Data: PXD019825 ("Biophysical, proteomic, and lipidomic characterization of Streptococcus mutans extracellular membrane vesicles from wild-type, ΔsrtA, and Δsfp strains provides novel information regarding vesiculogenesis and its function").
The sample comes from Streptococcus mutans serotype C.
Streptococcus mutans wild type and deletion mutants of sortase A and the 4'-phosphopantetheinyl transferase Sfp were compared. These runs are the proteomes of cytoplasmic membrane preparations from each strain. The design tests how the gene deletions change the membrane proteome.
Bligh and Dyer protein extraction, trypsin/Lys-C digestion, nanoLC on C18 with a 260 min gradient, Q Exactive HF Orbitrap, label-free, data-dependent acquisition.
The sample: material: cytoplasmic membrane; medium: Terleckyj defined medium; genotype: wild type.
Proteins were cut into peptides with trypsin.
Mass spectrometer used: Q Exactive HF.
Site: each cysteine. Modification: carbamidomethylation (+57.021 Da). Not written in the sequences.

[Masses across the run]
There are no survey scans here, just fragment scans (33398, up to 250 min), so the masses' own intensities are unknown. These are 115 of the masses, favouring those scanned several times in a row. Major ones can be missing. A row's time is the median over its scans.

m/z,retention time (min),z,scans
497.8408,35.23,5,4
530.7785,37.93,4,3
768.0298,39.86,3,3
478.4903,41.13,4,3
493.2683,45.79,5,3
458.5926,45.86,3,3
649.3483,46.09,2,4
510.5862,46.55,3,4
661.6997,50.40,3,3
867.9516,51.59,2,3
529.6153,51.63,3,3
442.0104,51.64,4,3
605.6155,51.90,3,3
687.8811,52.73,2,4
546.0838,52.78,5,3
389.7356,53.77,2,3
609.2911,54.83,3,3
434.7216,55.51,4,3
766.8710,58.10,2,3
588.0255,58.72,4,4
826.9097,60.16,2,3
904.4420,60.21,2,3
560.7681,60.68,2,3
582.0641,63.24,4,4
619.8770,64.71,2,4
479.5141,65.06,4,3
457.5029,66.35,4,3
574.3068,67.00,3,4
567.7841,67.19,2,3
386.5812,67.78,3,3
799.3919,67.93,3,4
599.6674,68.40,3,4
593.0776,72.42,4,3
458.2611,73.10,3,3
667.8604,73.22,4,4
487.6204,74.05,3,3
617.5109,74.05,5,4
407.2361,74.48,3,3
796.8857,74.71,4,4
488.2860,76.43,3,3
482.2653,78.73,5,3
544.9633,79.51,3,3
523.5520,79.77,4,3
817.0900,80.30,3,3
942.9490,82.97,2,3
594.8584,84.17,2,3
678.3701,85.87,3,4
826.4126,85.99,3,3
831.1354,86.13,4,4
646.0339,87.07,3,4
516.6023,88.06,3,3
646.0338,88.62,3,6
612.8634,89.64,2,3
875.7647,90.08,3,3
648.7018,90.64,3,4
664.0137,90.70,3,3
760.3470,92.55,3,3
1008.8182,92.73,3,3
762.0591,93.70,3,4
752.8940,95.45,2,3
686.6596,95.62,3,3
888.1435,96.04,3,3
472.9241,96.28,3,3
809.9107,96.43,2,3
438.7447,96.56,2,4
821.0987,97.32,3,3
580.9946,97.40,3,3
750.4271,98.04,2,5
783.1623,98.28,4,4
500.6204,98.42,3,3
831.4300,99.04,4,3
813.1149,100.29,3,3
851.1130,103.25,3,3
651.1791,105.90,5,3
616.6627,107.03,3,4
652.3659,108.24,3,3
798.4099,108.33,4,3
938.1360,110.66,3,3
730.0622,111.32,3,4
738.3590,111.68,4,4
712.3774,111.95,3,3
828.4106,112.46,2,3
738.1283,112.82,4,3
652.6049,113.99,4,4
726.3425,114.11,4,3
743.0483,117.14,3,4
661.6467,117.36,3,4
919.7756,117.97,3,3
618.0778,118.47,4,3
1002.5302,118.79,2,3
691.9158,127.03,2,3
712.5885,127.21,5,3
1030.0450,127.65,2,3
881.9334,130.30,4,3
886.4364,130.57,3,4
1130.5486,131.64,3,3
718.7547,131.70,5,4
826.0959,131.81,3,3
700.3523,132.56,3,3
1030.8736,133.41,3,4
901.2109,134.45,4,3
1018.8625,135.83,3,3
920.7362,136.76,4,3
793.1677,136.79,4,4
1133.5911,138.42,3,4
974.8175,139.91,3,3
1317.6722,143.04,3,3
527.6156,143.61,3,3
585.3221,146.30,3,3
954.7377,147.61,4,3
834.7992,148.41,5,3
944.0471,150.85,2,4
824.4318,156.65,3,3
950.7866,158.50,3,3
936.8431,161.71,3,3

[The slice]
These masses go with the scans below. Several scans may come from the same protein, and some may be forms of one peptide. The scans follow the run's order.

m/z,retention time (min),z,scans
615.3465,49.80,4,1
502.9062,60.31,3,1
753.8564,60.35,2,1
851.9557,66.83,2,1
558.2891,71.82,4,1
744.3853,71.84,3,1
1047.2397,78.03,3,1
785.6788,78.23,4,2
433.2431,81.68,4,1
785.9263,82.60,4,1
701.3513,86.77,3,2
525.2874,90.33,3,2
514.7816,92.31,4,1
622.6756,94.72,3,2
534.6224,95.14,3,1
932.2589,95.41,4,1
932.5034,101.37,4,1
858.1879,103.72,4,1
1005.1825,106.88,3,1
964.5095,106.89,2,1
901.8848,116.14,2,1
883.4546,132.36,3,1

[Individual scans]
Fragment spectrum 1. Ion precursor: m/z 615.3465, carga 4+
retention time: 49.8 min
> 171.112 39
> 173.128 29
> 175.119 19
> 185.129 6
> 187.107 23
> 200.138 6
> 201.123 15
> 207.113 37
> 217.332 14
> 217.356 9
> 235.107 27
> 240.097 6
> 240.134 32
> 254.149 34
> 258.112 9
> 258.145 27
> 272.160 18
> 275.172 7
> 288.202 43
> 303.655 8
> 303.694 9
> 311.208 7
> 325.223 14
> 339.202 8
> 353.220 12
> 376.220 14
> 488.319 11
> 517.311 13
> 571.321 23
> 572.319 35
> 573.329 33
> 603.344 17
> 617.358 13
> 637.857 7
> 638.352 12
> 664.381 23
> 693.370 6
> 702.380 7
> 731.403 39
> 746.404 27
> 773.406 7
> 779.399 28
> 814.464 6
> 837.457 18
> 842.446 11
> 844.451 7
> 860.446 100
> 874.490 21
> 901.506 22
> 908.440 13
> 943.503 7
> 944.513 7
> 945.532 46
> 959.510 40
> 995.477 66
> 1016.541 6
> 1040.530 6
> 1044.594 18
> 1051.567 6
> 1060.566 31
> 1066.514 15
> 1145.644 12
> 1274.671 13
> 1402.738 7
First choice: GLSVATQKGTIQETVAKEQLTGAK (confidence 90%)
Protein: Transporter substrate-binding domain-containing protein (IGS65_004050, A0AAX1K4K2)
What each peak is: 171.112 (b2), 200.138 (y2-H2O), 201.123 (y2-NH3), 240.134 (b3-H2O), 258.145 (b3), 275.172 (y3), 339.202 (b4-H2O), 376.220 (y4), 573.329 (y11++), 617.358 (y6), 637.857 (y12++), 693.370 (y13-NH3++), 746.404 (y7), 837.457 (y16++), 874.490 (y8), 901.506 (y17++), 943.503 (b10), 944.513 (b10 isotope), 945.532 (y9), 1044.594 (y10), 1051.567 (y20++), 1145.644 (y11), 1274.671 (y12), 1402.738 (y13)
Probable co-eluting peptide: GLTVEQDTVLR/2 at m/z 615.84, with 175.119 (y1), 272.160 (b3), 288.202 (y2), 488.319 (y4), 603.344 (y5), 731.403 (y6), 860.446 (y7), 959.510 (y8), 1060.566 (y9)

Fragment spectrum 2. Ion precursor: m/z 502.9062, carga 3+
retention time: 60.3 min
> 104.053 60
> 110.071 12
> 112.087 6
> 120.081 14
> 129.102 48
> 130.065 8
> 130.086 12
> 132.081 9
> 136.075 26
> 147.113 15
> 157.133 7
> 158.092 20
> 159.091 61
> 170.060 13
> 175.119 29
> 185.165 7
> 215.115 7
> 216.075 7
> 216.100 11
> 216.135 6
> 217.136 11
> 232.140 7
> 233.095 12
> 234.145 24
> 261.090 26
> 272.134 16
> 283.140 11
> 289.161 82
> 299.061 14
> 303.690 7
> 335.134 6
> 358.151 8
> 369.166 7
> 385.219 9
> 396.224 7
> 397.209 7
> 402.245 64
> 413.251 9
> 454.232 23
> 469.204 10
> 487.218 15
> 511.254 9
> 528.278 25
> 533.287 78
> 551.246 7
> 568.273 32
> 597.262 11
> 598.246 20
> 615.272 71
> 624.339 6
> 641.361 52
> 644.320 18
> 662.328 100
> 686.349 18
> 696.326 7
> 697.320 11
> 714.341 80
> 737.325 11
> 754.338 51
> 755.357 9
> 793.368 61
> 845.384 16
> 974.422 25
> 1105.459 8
First choice: KGEGDQVMEMLGGR (confidence 99%)
Protein: GMP synthase [glutamine-hydrolyzing] (guaA, Q8DU81)
What each peak is: 104.053 (M immonium), 112.087 (R-NH3 immonium), 158.092 (y1-NH3), 175.119 (y1), 215.115 (y2-NH3), 232.140 (y2), 233.095 (int(ME-CO)), 261.090 (int(ME)), 272.134 (y3-NH3), 289.161 (y3), 385.219 (y4-NH3), 402.245 (y4), 469.204 (b5-H2O), 487.218 (b5), 533.287 (y5), 597.262 (b6-H2O), 598.246 (b6-NH3), 615.272 (b6), 644.320 (y6-H2O), 662.328 (y6), 686.349 (a7), 696.326 (b7-H2O), 697.320 (b7-NH3), 714.341 (b7), 793.368 (y7), 845.384 (b8), 974.422 (b9), 1105.459 (b10)
Probable co-eluting peptide: NGKIDLIWNGYSK/3 at m/z 503.27, with 147.113 (y1), 234.145 (y2), 397.209 (y3), 413.251 (b4), 454.232 (y4), 528.278 (b5), 568.273 (y5), 641.361 (b6)

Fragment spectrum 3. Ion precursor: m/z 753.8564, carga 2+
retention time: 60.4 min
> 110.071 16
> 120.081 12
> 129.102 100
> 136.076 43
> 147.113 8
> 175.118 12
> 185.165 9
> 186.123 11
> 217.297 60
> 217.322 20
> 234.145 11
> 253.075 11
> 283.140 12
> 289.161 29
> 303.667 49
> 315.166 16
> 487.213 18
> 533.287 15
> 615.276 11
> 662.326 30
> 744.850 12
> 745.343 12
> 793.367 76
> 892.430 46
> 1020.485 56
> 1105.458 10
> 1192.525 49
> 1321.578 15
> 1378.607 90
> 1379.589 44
The same neutral mass as scan 2, in a different charge state and at about the same time. Shared peaks include that scan's b5, b6, b10, y1, y3, y5, y6 and y7.
First choice: KGEGDQVMEMLGGR (confidence 99%)
Protein: GMP synthase [glutamine-hydrolyzing] (guaA, Q8DU81)
What each peak is: 175.118 (y1), 186.123 (b2), 289.161 (y3), 315.166 (b3), 487.213 (b5), 533.287 (y5), 615.276 (b6), 662.326 (y6), 744.850 (parent-H2O++), 745.343 (parent-NH3++), 793.367 (y7), 892.430 (y8), 1020.485 (y9), 1105.458 (b10), 1192.525 (y11), 1321.578 (y12), 1378.607 (y13)

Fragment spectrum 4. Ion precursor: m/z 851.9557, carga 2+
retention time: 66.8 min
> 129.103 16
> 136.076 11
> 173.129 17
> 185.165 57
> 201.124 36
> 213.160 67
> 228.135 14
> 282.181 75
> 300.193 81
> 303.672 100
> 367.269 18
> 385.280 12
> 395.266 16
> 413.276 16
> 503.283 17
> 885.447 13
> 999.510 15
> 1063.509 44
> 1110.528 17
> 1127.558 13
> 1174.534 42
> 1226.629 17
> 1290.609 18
First choice: IVSLVQNGEM[+15.9949]INELK (confidence 90%)
Protein: Transporter substrate-binding domain-containing protein (IGS65_004050, A0AAX1K4K2)
What each peak is: 129.103 (y1-H2O), 173.129 (int(SL-CO)), 185.165 (a2), 201.124 (int(SL)), 213.160 (b2), 228.135 (int(VQ)), 282.181 (b3-H2O), 300.193 (b3), 385.280 (a4), 395.266 (b4-H2O), 413.276 (b4), 503.283 (y4), 999.510 (y9-CH4SO), 1063.509 (y9), 1174.534 (y10-NH3)

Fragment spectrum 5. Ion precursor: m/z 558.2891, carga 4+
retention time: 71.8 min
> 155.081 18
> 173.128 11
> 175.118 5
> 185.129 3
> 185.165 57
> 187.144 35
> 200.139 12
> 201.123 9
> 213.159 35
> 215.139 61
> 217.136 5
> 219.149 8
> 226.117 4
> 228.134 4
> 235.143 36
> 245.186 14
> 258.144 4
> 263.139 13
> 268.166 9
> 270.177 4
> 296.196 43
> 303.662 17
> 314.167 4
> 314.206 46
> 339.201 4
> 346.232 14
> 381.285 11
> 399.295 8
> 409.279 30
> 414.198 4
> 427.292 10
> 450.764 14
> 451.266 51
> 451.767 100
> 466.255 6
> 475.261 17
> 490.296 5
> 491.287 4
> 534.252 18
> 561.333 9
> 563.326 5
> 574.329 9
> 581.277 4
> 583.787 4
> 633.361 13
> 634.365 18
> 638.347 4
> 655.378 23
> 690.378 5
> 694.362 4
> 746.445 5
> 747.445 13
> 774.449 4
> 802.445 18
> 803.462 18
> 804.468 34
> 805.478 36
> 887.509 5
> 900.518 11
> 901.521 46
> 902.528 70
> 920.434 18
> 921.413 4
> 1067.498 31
First choice: KIIGNEFVYVFDDEASKQK (confidence 99%)
Protein: GMP synthase [glutamine-hydrolyzing] (guaA, Q8DU81)
What each peak is: 258.144 (y2-NH3), 414.198 (int(IGNE)), 451.266 (b8++), 490.296 (y4), 534.252 (y9++), 561.333 (y5), 583.787 (y10++), 638.347 (b6-NH3), 655.378 (b6), 690.378 (y6), 774.449 (a7), 802.445 (b7), 901.521 (b8), 920.434 (y8), 1067.498 (y9)

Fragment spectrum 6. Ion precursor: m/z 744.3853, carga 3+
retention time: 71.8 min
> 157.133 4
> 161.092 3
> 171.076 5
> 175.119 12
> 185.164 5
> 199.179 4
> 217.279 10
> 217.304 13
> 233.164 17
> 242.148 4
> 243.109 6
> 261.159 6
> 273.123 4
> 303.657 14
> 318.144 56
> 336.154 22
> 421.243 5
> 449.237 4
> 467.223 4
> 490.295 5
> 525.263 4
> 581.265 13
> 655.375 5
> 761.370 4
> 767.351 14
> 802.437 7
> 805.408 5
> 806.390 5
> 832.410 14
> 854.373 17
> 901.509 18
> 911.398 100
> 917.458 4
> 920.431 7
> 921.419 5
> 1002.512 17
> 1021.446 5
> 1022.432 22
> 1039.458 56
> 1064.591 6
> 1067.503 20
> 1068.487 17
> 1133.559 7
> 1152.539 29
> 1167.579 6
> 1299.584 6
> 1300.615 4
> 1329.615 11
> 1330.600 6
First choice: KIIGNEFVYVFDDEASKQK selected as M+1 (confidence 90%)
Protein: GMP synthase [glutamine-hydrolyzing] (guaA, Q8DU81)
What each peak is: 490.295 (y4), 655.375 (b6), 802.437 (b7), 805.408 (y7), 901.509 (b8), 920.431 (y8), 1064.591 (b9), 1067.503 (y9), 1329.615 (y11)

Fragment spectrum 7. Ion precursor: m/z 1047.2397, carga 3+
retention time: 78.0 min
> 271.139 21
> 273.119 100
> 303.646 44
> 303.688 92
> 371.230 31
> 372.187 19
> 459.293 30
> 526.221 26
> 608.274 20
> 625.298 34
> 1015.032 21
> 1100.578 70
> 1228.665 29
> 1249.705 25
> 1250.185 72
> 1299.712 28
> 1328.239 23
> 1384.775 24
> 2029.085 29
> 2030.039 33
First choice: SGQVNGVVLEKPIAEGYVAKNDDLAIAQIK (confidence 90%)
Protein: Transporter substrate-binding domain-containing protein (IGS65_004050, A0AAX1K4K2)
What each peak is: 271.139 (int(VNG)), 273.119 (b3), 371.230 (y3-NH3), 372.187 (b4), 459.293 (y4), 526.221 (b6-NH3), 625.298 (b7-NH3), 1015.032 (y19++), 1100.578 (y10), 1228.665 (y11), 1249.705 (y23++), 1299.712 (y12), 1384.775 (y26++), 2029.085 (y19)

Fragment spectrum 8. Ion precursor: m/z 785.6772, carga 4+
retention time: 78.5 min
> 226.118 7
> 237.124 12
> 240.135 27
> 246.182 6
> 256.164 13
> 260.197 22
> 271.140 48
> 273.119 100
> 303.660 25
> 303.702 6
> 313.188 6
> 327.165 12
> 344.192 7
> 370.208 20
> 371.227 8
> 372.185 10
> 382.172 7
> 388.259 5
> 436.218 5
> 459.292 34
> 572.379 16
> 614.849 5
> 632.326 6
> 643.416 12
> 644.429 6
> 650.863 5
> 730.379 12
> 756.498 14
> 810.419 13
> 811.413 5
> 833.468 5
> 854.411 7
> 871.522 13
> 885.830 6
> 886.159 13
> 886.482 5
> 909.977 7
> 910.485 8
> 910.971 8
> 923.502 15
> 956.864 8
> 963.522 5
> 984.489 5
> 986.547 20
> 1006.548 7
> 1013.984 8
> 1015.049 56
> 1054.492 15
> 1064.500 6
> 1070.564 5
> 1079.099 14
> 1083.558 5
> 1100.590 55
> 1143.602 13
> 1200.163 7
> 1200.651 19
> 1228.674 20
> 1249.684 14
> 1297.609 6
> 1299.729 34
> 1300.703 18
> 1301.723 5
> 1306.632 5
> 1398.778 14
The same neutral mass as scan 7, in a different charge state and at about the same time. The peaks in common include that scan's b3, b4, y4, y10, y11, y12, y19++ and y23++.
First choice: SGQVNGVVLEKPIAEGYVAKNDDLAIAQIK (confidence 99%)
Protein: Transporter substrate-binding domain-containing protein (IGS65_004050, A0AAX1K4K2)
What each peak is: 256.164 (int(GVV)), 260.197 (y2), 271.140 (int(VNG)), 273.119 (b3), 313.188 (int(IAQ)), 344.192 (a4), 370.208 (int(VNGV)), 371.227 (y3-NH3), 372.185 (b4), 388.259 (y3), 459.292 (y4), 572.379 (y5), 614.849 (y11++), 643.416 (y6), 756.498 (y7), 833.468 (y23+++), 871.522 (y8), 909.977 (y17++), 910.485 (y17++ isotope), 923.502 (y26+++), 986.547 (y9), 1006.548 (y19-NH3++), 1015.049 (y19++), 1079.099 (y20++), 1083.558 (y10-NH3), 1100.590 (y10), 1143.602 (y21++), 1200.163 (y22++), 1228.674 (y11), 1249.684 (y23++), 1299.729 (y12), 1398.778 (y13)

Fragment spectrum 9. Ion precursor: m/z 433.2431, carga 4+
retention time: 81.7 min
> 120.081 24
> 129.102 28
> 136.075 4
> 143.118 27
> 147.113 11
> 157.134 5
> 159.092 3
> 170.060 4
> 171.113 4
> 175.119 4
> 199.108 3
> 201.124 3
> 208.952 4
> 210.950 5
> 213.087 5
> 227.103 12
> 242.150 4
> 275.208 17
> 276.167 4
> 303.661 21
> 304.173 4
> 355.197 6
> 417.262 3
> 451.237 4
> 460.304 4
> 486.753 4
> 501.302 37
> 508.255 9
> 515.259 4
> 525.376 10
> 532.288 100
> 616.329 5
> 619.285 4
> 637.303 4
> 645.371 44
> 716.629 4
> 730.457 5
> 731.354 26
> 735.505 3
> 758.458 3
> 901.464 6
First choice: RFLDLLAGIDDPEKK (confidence 99%)
Protein: GMP synthase [glutamine-hydrolyzing] (guaA, Q8DU81)
What each peak is: 120.081 (F immonium), 129.102 (y1-H2O), 143.118 (int(GI-CO)), 147.113 (y1), 171.113 (int(GI)), 199.108 (int(PE-CO)), 213.087 (int(DP)), 227.103 (int(PE)), 242.150 (y4-H2O++), 275.208 (y2), 304.173 (b2), 355.197 (int(PEK)), 417.262 (b3), 451.237 (y8++), 486.753 (y9++), 501.302 (y4), 515.259 (b4-NH3), 532.288 (b4), 616.329 (y5), 645.371 (b5), 730.457 (a6), 731.354 (y6), 758.458 (b6), 901.464 (y8)

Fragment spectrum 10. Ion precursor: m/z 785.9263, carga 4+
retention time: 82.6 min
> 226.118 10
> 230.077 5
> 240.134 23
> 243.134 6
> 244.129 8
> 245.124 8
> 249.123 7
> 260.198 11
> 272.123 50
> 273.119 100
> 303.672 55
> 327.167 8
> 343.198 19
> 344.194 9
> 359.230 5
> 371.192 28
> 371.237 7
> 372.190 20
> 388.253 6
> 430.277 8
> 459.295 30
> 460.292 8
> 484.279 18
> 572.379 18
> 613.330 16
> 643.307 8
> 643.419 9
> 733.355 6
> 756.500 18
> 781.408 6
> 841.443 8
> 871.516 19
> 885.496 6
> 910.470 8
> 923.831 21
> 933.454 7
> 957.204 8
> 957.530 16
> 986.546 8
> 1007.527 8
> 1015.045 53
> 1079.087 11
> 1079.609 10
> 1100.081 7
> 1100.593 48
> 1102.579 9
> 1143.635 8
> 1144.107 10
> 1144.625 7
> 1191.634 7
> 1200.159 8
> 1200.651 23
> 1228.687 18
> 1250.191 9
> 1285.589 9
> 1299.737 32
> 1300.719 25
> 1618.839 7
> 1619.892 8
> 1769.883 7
Compared with scan 7, the neutral mass is about 0.98 Da heavier. Shared peaks include that scan's b3, b4, y4, y10, y11, y12 and y19++.
First choice: SGQVN[+0.9840]GVVLEKPIAEGYVAKNDDLAIAQIK (confidence 95%)
Protein: Transporter substrate-binding domain-containing protein (IGS65_004050, A0AAX1K4K2)
What each peak is: 230.077 (int(ND)), 243.134 (int(LE)), 245.124 (a3), 260.198 (y2), 272.123 (int(VN[+0.9840]G)), 273.119 (b3), 344.194 (a4), 371.192 (int(VN[+0.9840]GV)), 372.190 (b4), 388.253 (y3), 459.295 (y4), 572.379 (y5), 643.307 (b7), 643.419 (y6), 756.500 (y7), 781.408 (parent-H2O++++), 871.516 (y8), 885.496 (y25+++), 923.831 (y26+++), 957.530 (y18-H2O++), 986.546 (y9), 1015.045 (y19++), 1079.087 (y20++), 1100.593 (y10), 1143.635 (y21++), 1191.634 (b12-H2O), 1200.159 (y22++), 1228.687 (y11), 1299.737 (y12)

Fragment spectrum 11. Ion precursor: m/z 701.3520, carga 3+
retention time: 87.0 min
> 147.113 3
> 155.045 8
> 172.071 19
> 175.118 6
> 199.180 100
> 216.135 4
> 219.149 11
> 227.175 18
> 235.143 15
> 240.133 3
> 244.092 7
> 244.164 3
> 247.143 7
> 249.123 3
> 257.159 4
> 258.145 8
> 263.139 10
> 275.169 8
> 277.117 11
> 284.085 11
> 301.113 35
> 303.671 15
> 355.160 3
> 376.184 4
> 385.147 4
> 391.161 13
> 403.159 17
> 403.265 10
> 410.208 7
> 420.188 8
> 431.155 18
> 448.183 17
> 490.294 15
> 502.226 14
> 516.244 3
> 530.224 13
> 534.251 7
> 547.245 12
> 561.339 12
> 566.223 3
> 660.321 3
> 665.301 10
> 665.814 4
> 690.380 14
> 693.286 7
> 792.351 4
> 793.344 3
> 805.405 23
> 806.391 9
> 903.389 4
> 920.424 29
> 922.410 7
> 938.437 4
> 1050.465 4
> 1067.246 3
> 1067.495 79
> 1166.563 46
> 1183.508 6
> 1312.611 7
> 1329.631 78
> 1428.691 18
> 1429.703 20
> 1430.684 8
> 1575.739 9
Against scan 5, this peptide measures about 128.09 Da lighter. Shared peaks include that scan's y4, y5, y6, y8, y9 and y9++.
First choice: IIGNEFVYVFDDEASKQK (confidence 99%)
Protein: GMP synthase [glutamine-hydrolyzing] (guaA, Q8DU81)
What each peak is: 147.113 (y1), 172.071 (int(GN)), 199.180 (a2), 216.135 (int(SK)), 219.149 (int(FV-CO)), 227.175 (b2), 235.143 (int(VY-CO)), 244.092 (int(NE)), 247.143 (int(FV)), 249.123 (int(EF-CO)), 257.159 (y2-H2O), 258.145 (y2-NH3), 263.139 (int(VY)), 275.169 (y2), 277.117 (int(EF)), 301.113 (int(GNE)), 376.184 (int(EFV)), 391.161 (int(NEF)), 403.265 (y3), 410.208 (int(FVY)), 448.183 (int(GNEF)), 490.294 (y4), 534.251 (y9++), 561.339 (y5), 690.380 (y6), 805.405 (y7), 903.389 (y8-NH3), 920.424 (y8), 938.437 (y16++), 1050.465 (y9-NH3), 1067.495 (y9), 1166.563 (y10), 1312.611 (y11-NH3), 1329.631 (y11), 1428.691 (y12), 1429.703 (y12 isotope), 1575.739 (y13)

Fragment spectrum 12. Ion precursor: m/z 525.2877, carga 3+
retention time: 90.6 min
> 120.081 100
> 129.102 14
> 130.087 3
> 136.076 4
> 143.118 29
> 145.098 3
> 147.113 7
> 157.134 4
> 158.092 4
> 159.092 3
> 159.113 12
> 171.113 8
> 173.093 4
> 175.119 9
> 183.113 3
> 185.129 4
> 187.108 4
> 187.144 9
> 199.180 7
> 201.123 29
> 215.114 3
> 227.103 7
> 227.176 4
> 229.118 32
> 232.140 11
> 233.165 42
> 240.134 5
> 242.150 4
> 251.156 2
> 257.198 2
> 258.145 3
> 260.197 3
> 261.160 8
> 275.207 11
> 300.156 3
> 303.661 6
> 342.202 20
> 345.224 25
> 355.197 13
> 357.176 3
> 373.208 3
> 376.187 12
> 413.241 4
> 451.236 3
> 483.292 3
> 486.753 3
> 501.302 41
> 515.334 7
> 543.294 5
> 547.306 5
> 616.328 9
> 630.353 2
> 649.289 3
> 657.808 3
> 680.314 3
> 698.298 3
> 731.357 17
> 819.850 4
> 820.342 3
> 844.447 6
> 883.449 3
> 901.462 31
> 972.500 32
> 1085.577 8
Compared with scan 9, this peptide measures about 156.10 Da lighter. The peaks in common include scan 9's y1, y2, y4, y5, y6, y8, y8++ and y9++. Moved by the same mass: scan 9's b3 to 261.160 (b2 here), b4 to 376.187 (b3 here).
First choice: FLDLLAGIDDPEKK (confidence 99%)
Protein: GMP synthase [glutamine-hydrolyzing] (guaA, Q8DU81)
What each peak is: 120.081 (F immonium), 129.102 (y1-H2O), 130.087 (y1-NH3), 143.118 (int(GI-CO)), 147.113 (y1), 157.134 (int(LA-CO)), 171.113 (int(GI)), 185.129 (int(LA)), 199.180 (int(LL-CO)), 201.123 (int(LD-CO)), 227.103 (int(PE)), 227.176 (int(LL)), 229.118 (int(LD)), 233.165 (a2), 240.134 (int(EK-H2O)), 242.150 (y4-H2O++), 251.156 (y4++), 257.198 (y2-H2O), 258.145 (int(EK)), 261.160 (b2), 275.207 (y2), 300.156 (y5-NH3++), 342.202 (int(LDL)), 355.197 (int(PEK)), 357.176 (y6-H2O++), 376.187 (b3), 413.241 (int(DLLA)), 451.236 (y8++), 483.292 (y4-H2O), 486.753 (y9++), 501.302 (y4), 543.294 (y10++), 616.328 (y5), 731.357 (y6), 844.447 (y7), 883.449 (y8-H2O), 901.462 (y8), 972.500 (y9), 1085.577 (y10)

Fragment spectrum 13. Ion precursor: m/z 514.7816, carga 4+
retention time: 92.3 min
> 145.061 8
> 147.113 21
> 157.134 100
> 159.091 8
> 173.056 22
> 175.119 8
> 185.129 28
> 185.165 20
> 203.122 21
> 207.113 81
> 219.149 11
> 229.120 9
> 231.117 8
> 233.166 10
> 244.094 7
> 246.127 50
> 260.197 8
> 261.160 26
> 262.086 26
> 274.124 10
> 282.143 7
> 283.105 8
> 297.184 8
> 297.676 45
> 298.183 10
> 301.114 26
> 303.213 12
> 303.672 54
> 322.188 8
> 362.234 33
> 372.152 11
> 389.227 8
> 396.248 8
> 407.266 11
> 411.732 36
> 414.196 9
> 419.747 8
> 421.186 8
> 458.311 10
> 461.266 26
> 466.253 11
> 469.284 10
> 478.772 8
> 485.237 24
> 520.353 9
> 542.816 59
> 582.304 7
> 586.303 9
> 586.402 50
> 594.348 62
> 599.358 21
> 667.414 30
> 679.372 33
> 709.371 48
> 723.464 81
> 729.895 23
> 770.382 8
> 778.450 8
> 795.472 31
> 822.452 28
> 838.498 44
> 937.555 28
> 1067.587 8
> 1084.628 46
First choice: AIGDQLTCIFVDHGLLRK (confidence 99%)
Protein: GMP synthase [glutamine-hydrolyzing] (guaA, Q8DU81)
What each peak is: 145.061 (int(GD-CO)), 147.113 (y1), 157.134 (a2), 173.056 (int(GD)), 185.129 (b2), 233.166 (int(IF-CO)), 244.094 (int(DQ)), 246.127 (int(CI-CO)), 261.160 (int(IF)), 262.086 (int(TC)), 274.124 (int(CI)), 301.114 (int(GDQ)), 303.213 (y2), 362.234 (y6++), 414.196 (int(IGDQ)), 419.747 (y7++), 469.284 (y8++), 485.237 (b5), 542.816 (y9++), 586.402 (y5), 599.358 (y10++), 679.372 (y11++), 723.464 (y6), 729.895 (y12++), 838.498 (y7), 937.555 (y8), 1067.587 (y9-NH3), 1084.628 (y9)

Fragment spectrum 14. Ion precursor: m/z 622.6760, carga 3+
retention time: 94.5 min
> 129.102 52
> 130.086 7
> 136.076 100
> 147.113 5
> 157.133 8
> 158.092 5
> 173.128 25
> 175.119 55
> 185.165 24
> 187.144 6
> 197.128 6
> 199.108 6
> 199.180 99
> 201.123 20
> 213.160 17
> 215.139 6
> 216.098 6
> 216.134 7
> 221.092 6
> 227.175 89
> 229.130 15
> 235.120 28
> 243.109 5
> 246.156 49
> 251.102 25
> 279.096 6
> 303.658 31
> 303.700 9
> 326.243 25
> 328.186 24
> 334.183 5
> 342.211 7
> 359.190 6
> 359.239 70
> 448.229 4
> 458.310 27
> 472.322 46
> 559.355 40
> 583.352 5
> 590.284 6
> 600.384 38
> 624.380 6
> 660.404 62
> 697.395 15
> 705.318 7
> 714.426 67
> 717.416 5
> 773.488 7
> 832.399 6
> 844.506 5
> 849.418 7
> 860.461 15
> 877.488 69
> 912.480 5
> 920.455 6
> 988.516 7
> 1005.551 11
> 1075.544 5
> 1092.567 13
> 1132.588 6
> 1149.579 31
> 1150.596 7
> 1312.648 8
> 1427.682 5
First choice: IIVLDYGSQYNQLIAR (confidence 99%)
Protein: GMP synthase [glutamine-hydrolyzing] (guaA, Q8DU81)
What each peak is: 136.076 (Y immonium), 158.092 (y1-NH3), 175.119 (y1), 185.165 (int(IV-CO)), 199.180 (a2), 213.160 (int(IV)), 216.098 (int(SQ)), 221.092 (int(YG)), 227.175 (b2), 229.130 (y2-NH3), 243.109 (int(NQ)), 246.156 (y2), 251.102 (int(DY-CO)), 279.096 (int(DY)), 326.243 (b3), 328.186 (int(VLD)), 342.211 (y3-NH3), 359.239 (y3), 472.322 (y4), 583.352 (y5-NH3), 600.384 (y5), 697.395 (y6-NH3), 714.426 (y6), 717.416 (b6), 860.461 (y7-NH3), 877.488 (y7), 988.516 (y8-NH3), 1005.551 (y8), 1075.544 (y9-NH3), 1092.567 (y9), 1132.588 (y10-NH3), 1149.579 (y10), 1312.648 (y11), 1427.682 (y12)
Probable co-eluting peptide: SKPHVNIGTIGHVDHGKTTLTAAITTVLAR/5 at m/z 622.55, with 216.134 (b2), 458.310 (y4), 559.355 (y5), 660.404 (y6), 773.488 (y7)

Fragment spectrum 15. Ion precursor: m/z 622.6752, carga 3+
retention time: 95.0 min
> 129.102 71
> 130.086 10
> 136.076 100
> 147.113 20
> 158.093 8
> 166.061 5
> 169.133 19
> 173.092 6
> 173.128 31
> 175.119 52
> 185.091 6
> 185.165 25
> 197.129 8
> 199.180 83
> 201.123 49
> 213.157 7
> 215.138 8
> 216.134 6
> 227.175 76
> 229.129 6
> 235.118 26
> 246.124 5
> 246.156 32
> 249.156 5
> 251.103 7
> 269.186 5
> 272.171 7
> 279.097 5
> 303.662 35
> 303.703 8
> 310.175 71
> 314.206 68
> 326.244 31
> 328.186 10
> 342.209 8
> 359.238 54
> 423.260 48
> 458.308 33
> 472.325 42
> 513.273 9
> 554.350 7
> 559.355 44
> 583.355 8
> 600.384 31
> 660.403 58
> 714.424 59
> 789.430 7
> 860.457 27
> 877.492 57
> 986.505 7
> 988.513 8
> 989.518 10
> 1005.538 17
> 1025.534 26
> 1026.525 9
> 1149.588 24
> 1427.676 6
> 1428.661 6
Same precursor as scan 14. Recurring here: scan 14's y3, y4, y5, y6, y7, y8, y10 and y12.
First choice: IIVLDYGSQYNQLIAR (confidence 99%)
Protein: GMP synthase [glutamine-hydrolyzing] (guaA, Q8DU81)
What each peak is: 136.076 (Y immonium), 158.093 (y1-NH3), 175.119 (y1), 185.165 (int(IV-CO)), 199.180 (a2), 213.157 (int(IV)), 227.175 (b2), 229.129 (y2-NH3), 246.156 (y2), 251.103 (int(DY-CO)), 279.097 (int(DY)), 326.244 (b3), 328.186 (int(VLD)), 342.209 (y3-NH3), 359.238 (y3), 472.325 (y4), 554.350 (b5), 583.355 (y5-NH3), 600.384 (y5), 714.424 (y6), 860.457 (y7-NH3), 877.492 (y7), 988.513 (y8-NH3), 989.518 (b9), 1005.538 (y8), 1149.588 (y10), 1427.676 (y12)

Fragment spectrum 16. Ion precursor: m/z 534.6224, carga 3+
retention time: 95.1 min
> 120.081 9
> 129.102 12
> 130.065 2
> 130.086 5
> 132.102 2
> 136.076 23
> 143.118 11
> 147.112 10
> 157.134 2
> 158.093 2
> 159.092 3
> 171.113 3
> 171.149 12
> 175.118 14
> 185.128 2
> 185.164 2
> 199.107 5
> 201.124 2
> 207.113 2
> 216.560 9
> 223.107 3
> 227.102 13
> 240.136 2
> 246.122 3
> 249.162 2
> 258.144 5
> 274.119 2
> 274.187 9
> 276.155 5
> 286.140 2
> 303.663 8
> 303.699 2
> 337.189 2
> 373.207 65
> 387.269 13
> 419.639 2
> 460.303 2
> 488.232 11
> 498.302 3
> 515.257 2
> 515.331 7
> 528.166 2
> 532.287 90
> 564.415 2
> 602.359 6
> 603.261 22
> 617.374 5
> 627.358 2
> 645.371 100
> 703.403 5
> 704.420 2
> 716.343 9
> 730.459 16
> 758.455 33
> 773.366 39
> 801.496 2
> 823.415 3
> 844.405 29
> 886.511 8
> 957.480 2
Compared with scan 9, the neutral mass is about 128.10 Da lighter. Recurring here: that scan's b4, b5, b6 and y1. Shifted by that mass: scan 9's y4 to 373.207 (y3 here), y5 to 488.232 (y4 here), y6 to 603.261 (y5 here), y8 to 773.366 (y7 here).
First choice: RFLDLLAGIDDPEK (confidence 99%)
Protein: GMP synthase [glutamine-hydrolyzing] (guaA, Q8DU81)
What each peak is: 120.081 (F immonium), 129.102 (y1-H2O), 130.086 (y1-NH3), 143.118 (int(GI-CO)), 147.112 (y1), 157.134 (int(LA-CO)), 171.113 (int(GI)), 185.128 (int(LA)), 199.107 (int(PE-CO)), 227.102 (int(PE)), 258.144 (y2-H2O), 276.155 (y2), 286.140 (int(GID)), 373.207 (y3), 488.232 (y4), 515.257 (b4-NH3), 532.287 (b4), 603.261 (y5), 617.374 (a5), 627.358 (b5-H2O), 645.371 (b5), 716.343 (y6), 730.459 (a6), 758.455 (b6), 773.366 (y7), 844.405 (y8), 886.511 (b8), 957.480 (y9)

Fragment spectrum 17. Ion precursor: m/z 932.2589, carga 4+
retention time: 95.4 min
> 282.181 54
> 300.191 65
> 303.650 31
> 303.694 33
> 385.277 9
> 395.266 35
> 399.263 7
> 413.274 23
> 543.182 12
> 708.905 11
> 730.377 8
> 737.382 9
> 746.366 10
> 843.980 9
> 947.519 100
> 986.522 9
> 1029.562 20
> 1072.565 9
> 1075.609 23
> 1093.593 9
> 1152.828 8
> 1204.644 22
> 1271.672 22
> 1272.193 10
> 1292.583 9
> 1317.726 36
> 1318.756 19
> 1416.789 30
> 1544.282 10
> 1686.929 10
First choice: IVSLVQNGEMINELKSGQVNGVVLEKPIAEGYVAK (confidence 90%)
Protein: Transporter substrate-binding domain-containing protein (IGS65_004050, A0AAX1K4K2)
What each peak is: 282.181 (b3-H2O), 300.191 (b3), 385.277 (a4), 395.266 (b4-H2O), 413.274 (b4), 708.905 (y13++), 737.382 (y7), 843.980 (y16++), 947.519 (y9), 1029.562 (y20++), 1075.609 (y10), 1093.593 (y21++), 1204.644 (y11), 1271.672 (y24++), 1317.726 (y12), 1416.789 (y13), 1686.929 (y16)

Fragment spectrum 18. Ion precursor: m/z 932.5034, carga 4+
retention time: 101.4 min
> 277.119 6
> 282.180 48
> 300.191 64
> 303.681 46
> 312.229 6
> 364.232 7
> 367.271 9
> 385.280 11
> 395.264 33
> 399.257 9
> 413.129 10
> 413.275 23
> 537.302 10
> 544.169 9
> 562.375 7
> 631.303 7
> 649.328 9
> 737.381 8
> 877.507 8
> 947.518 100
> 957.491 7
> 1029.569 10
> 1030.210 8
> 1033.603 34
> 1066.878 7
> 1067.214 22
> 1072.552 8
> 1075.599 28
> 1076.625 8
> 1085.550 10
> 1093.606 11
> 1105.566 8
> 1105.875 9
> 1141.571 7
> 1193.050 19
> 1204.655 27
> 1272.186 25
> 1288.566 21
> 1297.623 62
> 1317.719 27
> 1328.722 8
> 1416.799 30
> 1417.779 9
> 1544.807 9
Against scan 17, the neutral mass is about 0.98 Da heavier. The peaks in common include scan 17's y7, y9, y10, y11, y12, y13, y20++ and y21++. Shifted by that mass, divided by the ion's charge: that scan's y24++ to 1272.186.
First choice: IVSLVQNGEMIN[+0.9840]ELKSGQVNGVVLEKPIAEGYVAK (confidence 55%) / IVSLVQNGEMINELKSGQVN[+0.9840]GVVLEKPIAEGYVAK (confidence 15%) / IVSLVQN[+0.9840]GEMINELKSGQVNGVVLEKPIAEGYVAK (confidence 10%) / other (confidence 20%)
The fragments leave the site open.
Protein: Transporter substrate-binding domain-containing protein (IGS65_004050, A0AAX1K4K2)
What each peak is, assuming the first: 282.180 (b3-H2O), 300.191 (b3), 312.229 (int(VVL)), 385.280 (a4), 395.264 (b4-H2O), 399.257 (int(VSLV)), 413.275 (b4), 537.302 (y5), 631.303 (int(PIAEGY)), 649.328 (y6-NH3), 737.381 (y7), 947.518 (y9), 1029.569 (y20++), 1072.552 (y30+++), 1075.599 (y10), 1093.606 (y21++), 1105.566 (y31+++), 1204.655 (y11), 1272.186 (y24++), 1317.719 (y12), 1328.722 (y25++), 1416.799 (y13)

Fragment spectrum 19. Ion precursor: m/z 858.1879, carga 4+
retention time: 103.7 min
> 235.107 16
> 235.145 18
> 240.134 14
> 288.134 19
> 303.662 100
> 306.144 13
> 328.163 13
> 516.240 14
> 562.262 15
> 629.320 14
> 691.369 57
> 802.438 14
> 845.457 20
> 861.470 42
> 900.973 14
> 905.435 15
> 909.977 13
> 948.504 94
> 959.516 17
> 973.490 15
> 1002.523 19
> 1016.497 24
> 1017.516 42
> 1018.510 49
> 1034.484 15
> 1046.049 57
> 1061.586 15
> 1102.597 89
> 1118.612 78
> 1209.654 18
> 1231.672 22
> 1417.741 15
First choice: VEFSAMSFNNVLSSVQSGKADIGISGISATKER (confidence 90%)
Protein: Transporter substrate-binding domain-containing protein (IGS65_004050, A0AAX1K4K2)
What each peak is: 235.107 (int(FS)), 288.134 (int(FSA-H2O)), 306.144 (int(FSA)), 516.240 (b5-H2O), 691.369 (y6), 845.457 (y17++), 861.470 (y8), 900.973 (y18-NH3++), 948.504 (y9), 1002.523 (y20++), 1046.049 (y21++), 1061.586 (y10), 1102.597 (y22++), 1118.612 (y11), 1231.672 (y12), 1417.741 (y14)

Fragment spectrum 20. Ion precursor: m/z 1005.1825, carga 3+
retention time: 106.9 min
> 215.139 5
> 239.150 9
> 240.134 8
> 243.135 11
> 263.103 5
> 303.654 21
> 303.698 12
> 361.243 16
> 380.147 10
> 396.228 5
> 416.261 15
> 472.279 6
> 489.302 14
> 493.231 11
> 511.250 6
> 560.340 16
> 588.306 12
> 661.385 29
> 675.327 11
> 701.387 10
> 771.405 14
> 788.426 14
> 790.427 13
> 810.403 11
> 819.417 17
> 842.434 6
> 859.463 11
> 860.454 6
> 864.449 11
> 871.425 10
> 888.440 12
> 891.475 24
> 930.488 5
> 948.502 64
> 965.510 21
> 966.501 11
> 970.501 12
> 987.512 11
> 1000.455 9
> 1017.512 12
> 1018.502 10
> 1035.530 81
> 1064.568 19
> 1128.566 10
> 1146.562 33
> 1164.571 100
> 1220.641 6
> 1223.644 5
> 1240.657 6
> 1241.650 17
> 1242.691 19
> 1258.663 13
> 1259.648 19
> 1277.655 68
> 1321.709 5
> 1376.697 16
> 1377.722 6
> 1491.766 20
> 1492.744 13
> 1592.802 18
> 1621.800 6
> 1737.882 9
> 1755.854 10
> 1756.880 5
First choice: QKGVDFLAQGTLYTDVIESGTETAQTIK (confidence 99%)
Protein: GMP synthase [glutamine-hydrolyzing] (guaA, Q8DU81)
What each peak is: 215.139 (int(TL)), 239.150 (b2-H2O), 240.134 (b2-NH3), 243.135 (int(IE)), 263.103 (int(DF)), 361.243 (y3), 380.147 (int(YTD)), 396.228 (b4-NH3), 472.279 (y4-NH3), 489.302 (y4), 493.231 (int(LYTD)), 511.250 (b5-NH3), 560.340 (y5), 661.385 (y6), 771.405 (b7-NH3), 788.426 (b7), 790.427 (y7), 810.403 (b15-H2O++), 819.417 (b15++), 842.434 (b8-NH3), 859.463 (b8), 891.475 (y8), 930.488 (y9-H2O), 948.502 (y9), 970.501 (b9-NH3), 987.512 (b9), 1017.512 (y10-H2O), 1018.502 (y10-NH3), 1035.530 (y10), 1128.566 (b11-NH3), 1146.562 (y11-H2O), 1164.571 (y11), 1240.657 (b12-H2O), 1241.650 (b12-NH3), 1258.663 (b12), 1259.648 (y12-H2O), 1277.655 (y12), 1491.766 (y14), 1592.802 (y15), 1755.854 (y16)
Probable co-eluting peptide: KQIENFQPNFDVTETGVVTYIGDGIAR/3 at m/z 1004.51, with 416.261 (y4), 588.306 (y6), 701.387 (y7), 1064.568 (y10), 1321.709 (y13)

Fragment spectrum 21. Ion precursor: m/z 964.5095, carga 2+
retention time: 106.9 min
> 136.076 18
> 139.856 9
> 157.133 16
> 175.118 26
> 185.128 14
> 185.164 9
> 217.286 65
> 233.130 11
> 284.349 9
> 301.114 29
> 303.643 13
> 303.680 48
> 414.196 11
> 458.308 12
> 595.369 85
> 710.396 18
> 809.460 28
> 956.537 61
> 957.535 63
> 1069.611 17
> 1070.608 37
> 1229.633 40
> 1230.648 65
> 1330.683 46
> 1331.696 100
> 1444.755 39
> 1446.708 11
Against scan 13, this peptide measures about 128.09 Da lighter. Shared peaks include that scan's b2. Moved by the same mass: that scan's y2 to 175.118 (y1 here), y5 to 458.308 (y4 here), y6 to 595.369 (y5 here), y7 to 710.396 (y6 here), y8 to 809.460 (y7 here).
First choice: AIGDQLTCIFVDHGLLR (confidence 99%)
Protein: GMP synthase [glutamine-hydrolyzing] (guaA, Q8DU81)
What each peak is: 157.133 (a2), 175.118 (y1), 185.128 (b2), 301.114 (int(GDQ)), 414.196 (int(IGDQ)), 458.308 (y4), 595.369 (y5), 710.396 (y6), 809.460 (y7), 956.537 (y8), 957.535 (y8 isotope), 1069.611 (y9), 1229.633 (y10), 1330.683 (y11)

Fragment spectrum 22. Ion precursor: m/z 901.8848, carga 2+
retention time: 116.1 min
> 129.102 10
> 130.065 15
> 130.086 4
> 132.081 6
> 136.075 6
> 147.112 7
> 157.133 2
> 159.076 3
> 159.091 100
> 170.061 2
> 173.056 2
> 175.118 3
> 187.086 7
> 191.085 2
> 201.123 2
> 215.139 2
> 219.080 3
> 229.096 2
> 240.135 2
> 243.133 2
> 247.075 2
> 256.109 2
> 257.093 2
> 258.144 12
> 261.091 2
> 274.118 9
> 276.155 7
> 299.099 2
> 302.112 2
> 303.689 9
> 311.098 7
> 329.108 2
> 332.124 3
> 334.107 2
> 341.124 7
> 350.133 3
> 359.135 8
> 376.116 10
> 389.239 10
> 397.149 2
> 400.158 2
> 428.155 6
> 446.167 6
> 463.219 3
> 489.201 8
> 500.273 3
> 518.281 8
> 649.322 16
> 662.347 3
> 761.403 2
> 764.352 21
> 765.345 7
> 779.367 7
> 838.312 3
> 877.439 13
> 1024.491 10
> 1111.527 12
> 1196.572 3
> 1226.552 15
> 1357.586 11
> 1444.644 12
First choice: GDWSMDSFIDMEIEK (confidence 99%)
Protein: GMP synthase [glutamine-hydrolyzing] (guaA, Q8DU81)
What each peak is: 129.102 (y1-H2O), 130.086 (y1-NH3), 147.112 (y1), 159.091 (W immonium), 173.056 (b2), 191.085 (int(SM-CO)), 215.139 (int(EI-CO)), 219.080 (int(SM)), 243.133 (int(EI)), 247.075 (int(MD)), 256.109 (int(WS-H2O)), 258.144 (y2-H2O), 261.091 (int(ME)), 274.118 (int(WS)), 276.155 (y2), 302.112 (int(DW)), 332.124 (int(DSF-H2O)), 334.107 (int(SMD)), 341.124 (b3-H2O), 350.133 (int(DSF)), 359.135 (b3), 376.116 (int(DME)), 389.239 (y3), 428.155 (b4-H2O), 446.167 (b4), 463.219 (int(DSFI)), 489.201 (int(IDME)), 500.273 (y4-H2O), 518.281 (y4), 649.322 (y5), 764.352 (y6), 877.439 (y7), 1024.491 (y8), 1111.527 (y9), 1226.552 (y10), 1357.586 (y11), 1444.644 (y12)

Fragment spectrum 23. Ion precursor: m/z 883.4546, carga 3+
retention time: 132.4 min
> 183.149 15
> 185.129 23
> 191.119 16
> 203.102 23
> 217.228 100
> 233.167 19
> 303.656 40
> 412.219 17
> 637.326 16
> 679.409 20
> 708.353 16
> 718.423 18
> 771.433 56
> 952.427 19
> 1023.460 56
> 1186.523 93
First choice: AINPIGIVLSGGPSSVYAEDAFDIDK (confidence 90%)
Protein: GMP synthase [glutamine-hydrolyzing] (guaA, Q8DU81)
What each peak is: 185.129 (b2), 637.326 (y5), 679.409 (b7), 708.353 (y6), 952.427 (y8), 1023.460 (y9), 1186.523 (y10)

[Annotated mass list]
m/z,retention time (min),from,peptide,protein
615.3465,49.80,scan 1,GLSVATQKGTIQETVAKEQLTGAK,Transporter substrate-binding domain-containing protein (A0AAX1K4K2)
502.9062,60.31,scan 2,KGEGDQVMEMLGGR,guaA
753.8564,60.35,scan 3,KGEGDQVMEMLGGR,guaA
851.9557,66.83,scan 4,IVSLVQNGEM[+15.9949]INELK,Transporter substrate-binding domain-containing protein (A0AAX1K4K2)
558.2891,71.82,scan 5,KIIGNEFVYVFDDEASKQK,guaA
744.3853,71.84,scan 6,KIIGNEFVYVFDDEASKQK selected as M+1,guaA
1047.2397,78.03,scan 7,SGQVNGVVLEKPIAEGYVAKNDDLAIAQIK,Transporter substrate-binding domain-containing protein (A0AAX1K4K2)
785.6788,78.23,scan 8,SGQVNGVVLEKPIAEGYVAKNDDLAIAQIK,Transporter substrate-binding domain-containing protein (A0AAX1K4K2)
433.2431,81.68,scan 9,RFLDLLAGIDDPEKK,guaA
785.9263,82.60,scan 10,SGQVN[+0.9840]GVVLEKPIAEGYVAKNDDLAIAQIK,Transporter substrate-binding domain-containing protein (A0AAX1K4K2)
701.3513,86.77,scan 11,IIGNEFVYVFDDEASKQK,guaA
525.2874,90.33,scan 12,FLDLLAGIDDPEKK,guaA
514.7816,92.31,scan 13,AIGDQLTCIFVDHGLLRK,guaA
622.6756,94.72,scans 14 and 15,IIVLDYGSQYNQLIAR,guaA
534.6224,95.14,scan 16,RFLDLLAGIDDPEK,guaA
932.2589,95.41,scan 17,IVSLVQNGEMINELKSGQVNGVVLEKPIAEGYVAK,Transporter substrate-binding domain-containing protein (A0AAX1K4K2)
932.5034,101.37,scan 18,IVSLVQNGEMIN[+0.9840]ELKSGQVNGVVLEKPIAEGYVAK (site uncertain),Transporter substrate-binding domain-containing protein (A0AAX1K4K2)
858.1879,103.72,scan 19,VEFSAMSFNNVLSSVQSGKADIGISGISATKER,Transporter substrate-binding domain-containing protein (A0AAX1K4K2)
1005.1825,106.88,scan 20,QKGVDFLAQGTLYTDVIESGTETAQTIK,guaA
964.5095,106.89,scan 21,AIGDQLTCIFVDHGLLR,guaA
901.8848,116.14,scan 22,GDWSMDSFIDMEIEK,guaA
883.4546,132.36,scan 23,AINPIGIVLSGGPSSVYAEDAFDIDK,guaA

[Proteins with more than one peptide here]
- Scans 1, 4, 7, 8, 10, 17, 18 and 19: 5 peptides of Transporter substrate-binding domain-containing protein (IGS65_004050, A0AAX1K4K2). These scans cover residues 83-115 and 150-218 of its 271 residues.
- Scans 2, 3, 5, 6, 9, 11, 12, 13, 14, 15, 16, 20, 21, 22 and 23: 12 peptides of GMP synthase [glutamine-hydrolyzing] (guaA, Q8DU81). These scans cover residues 10-25, 48-73, 201-215, 245-275, 288-302 and 304-348 of its 517 residues.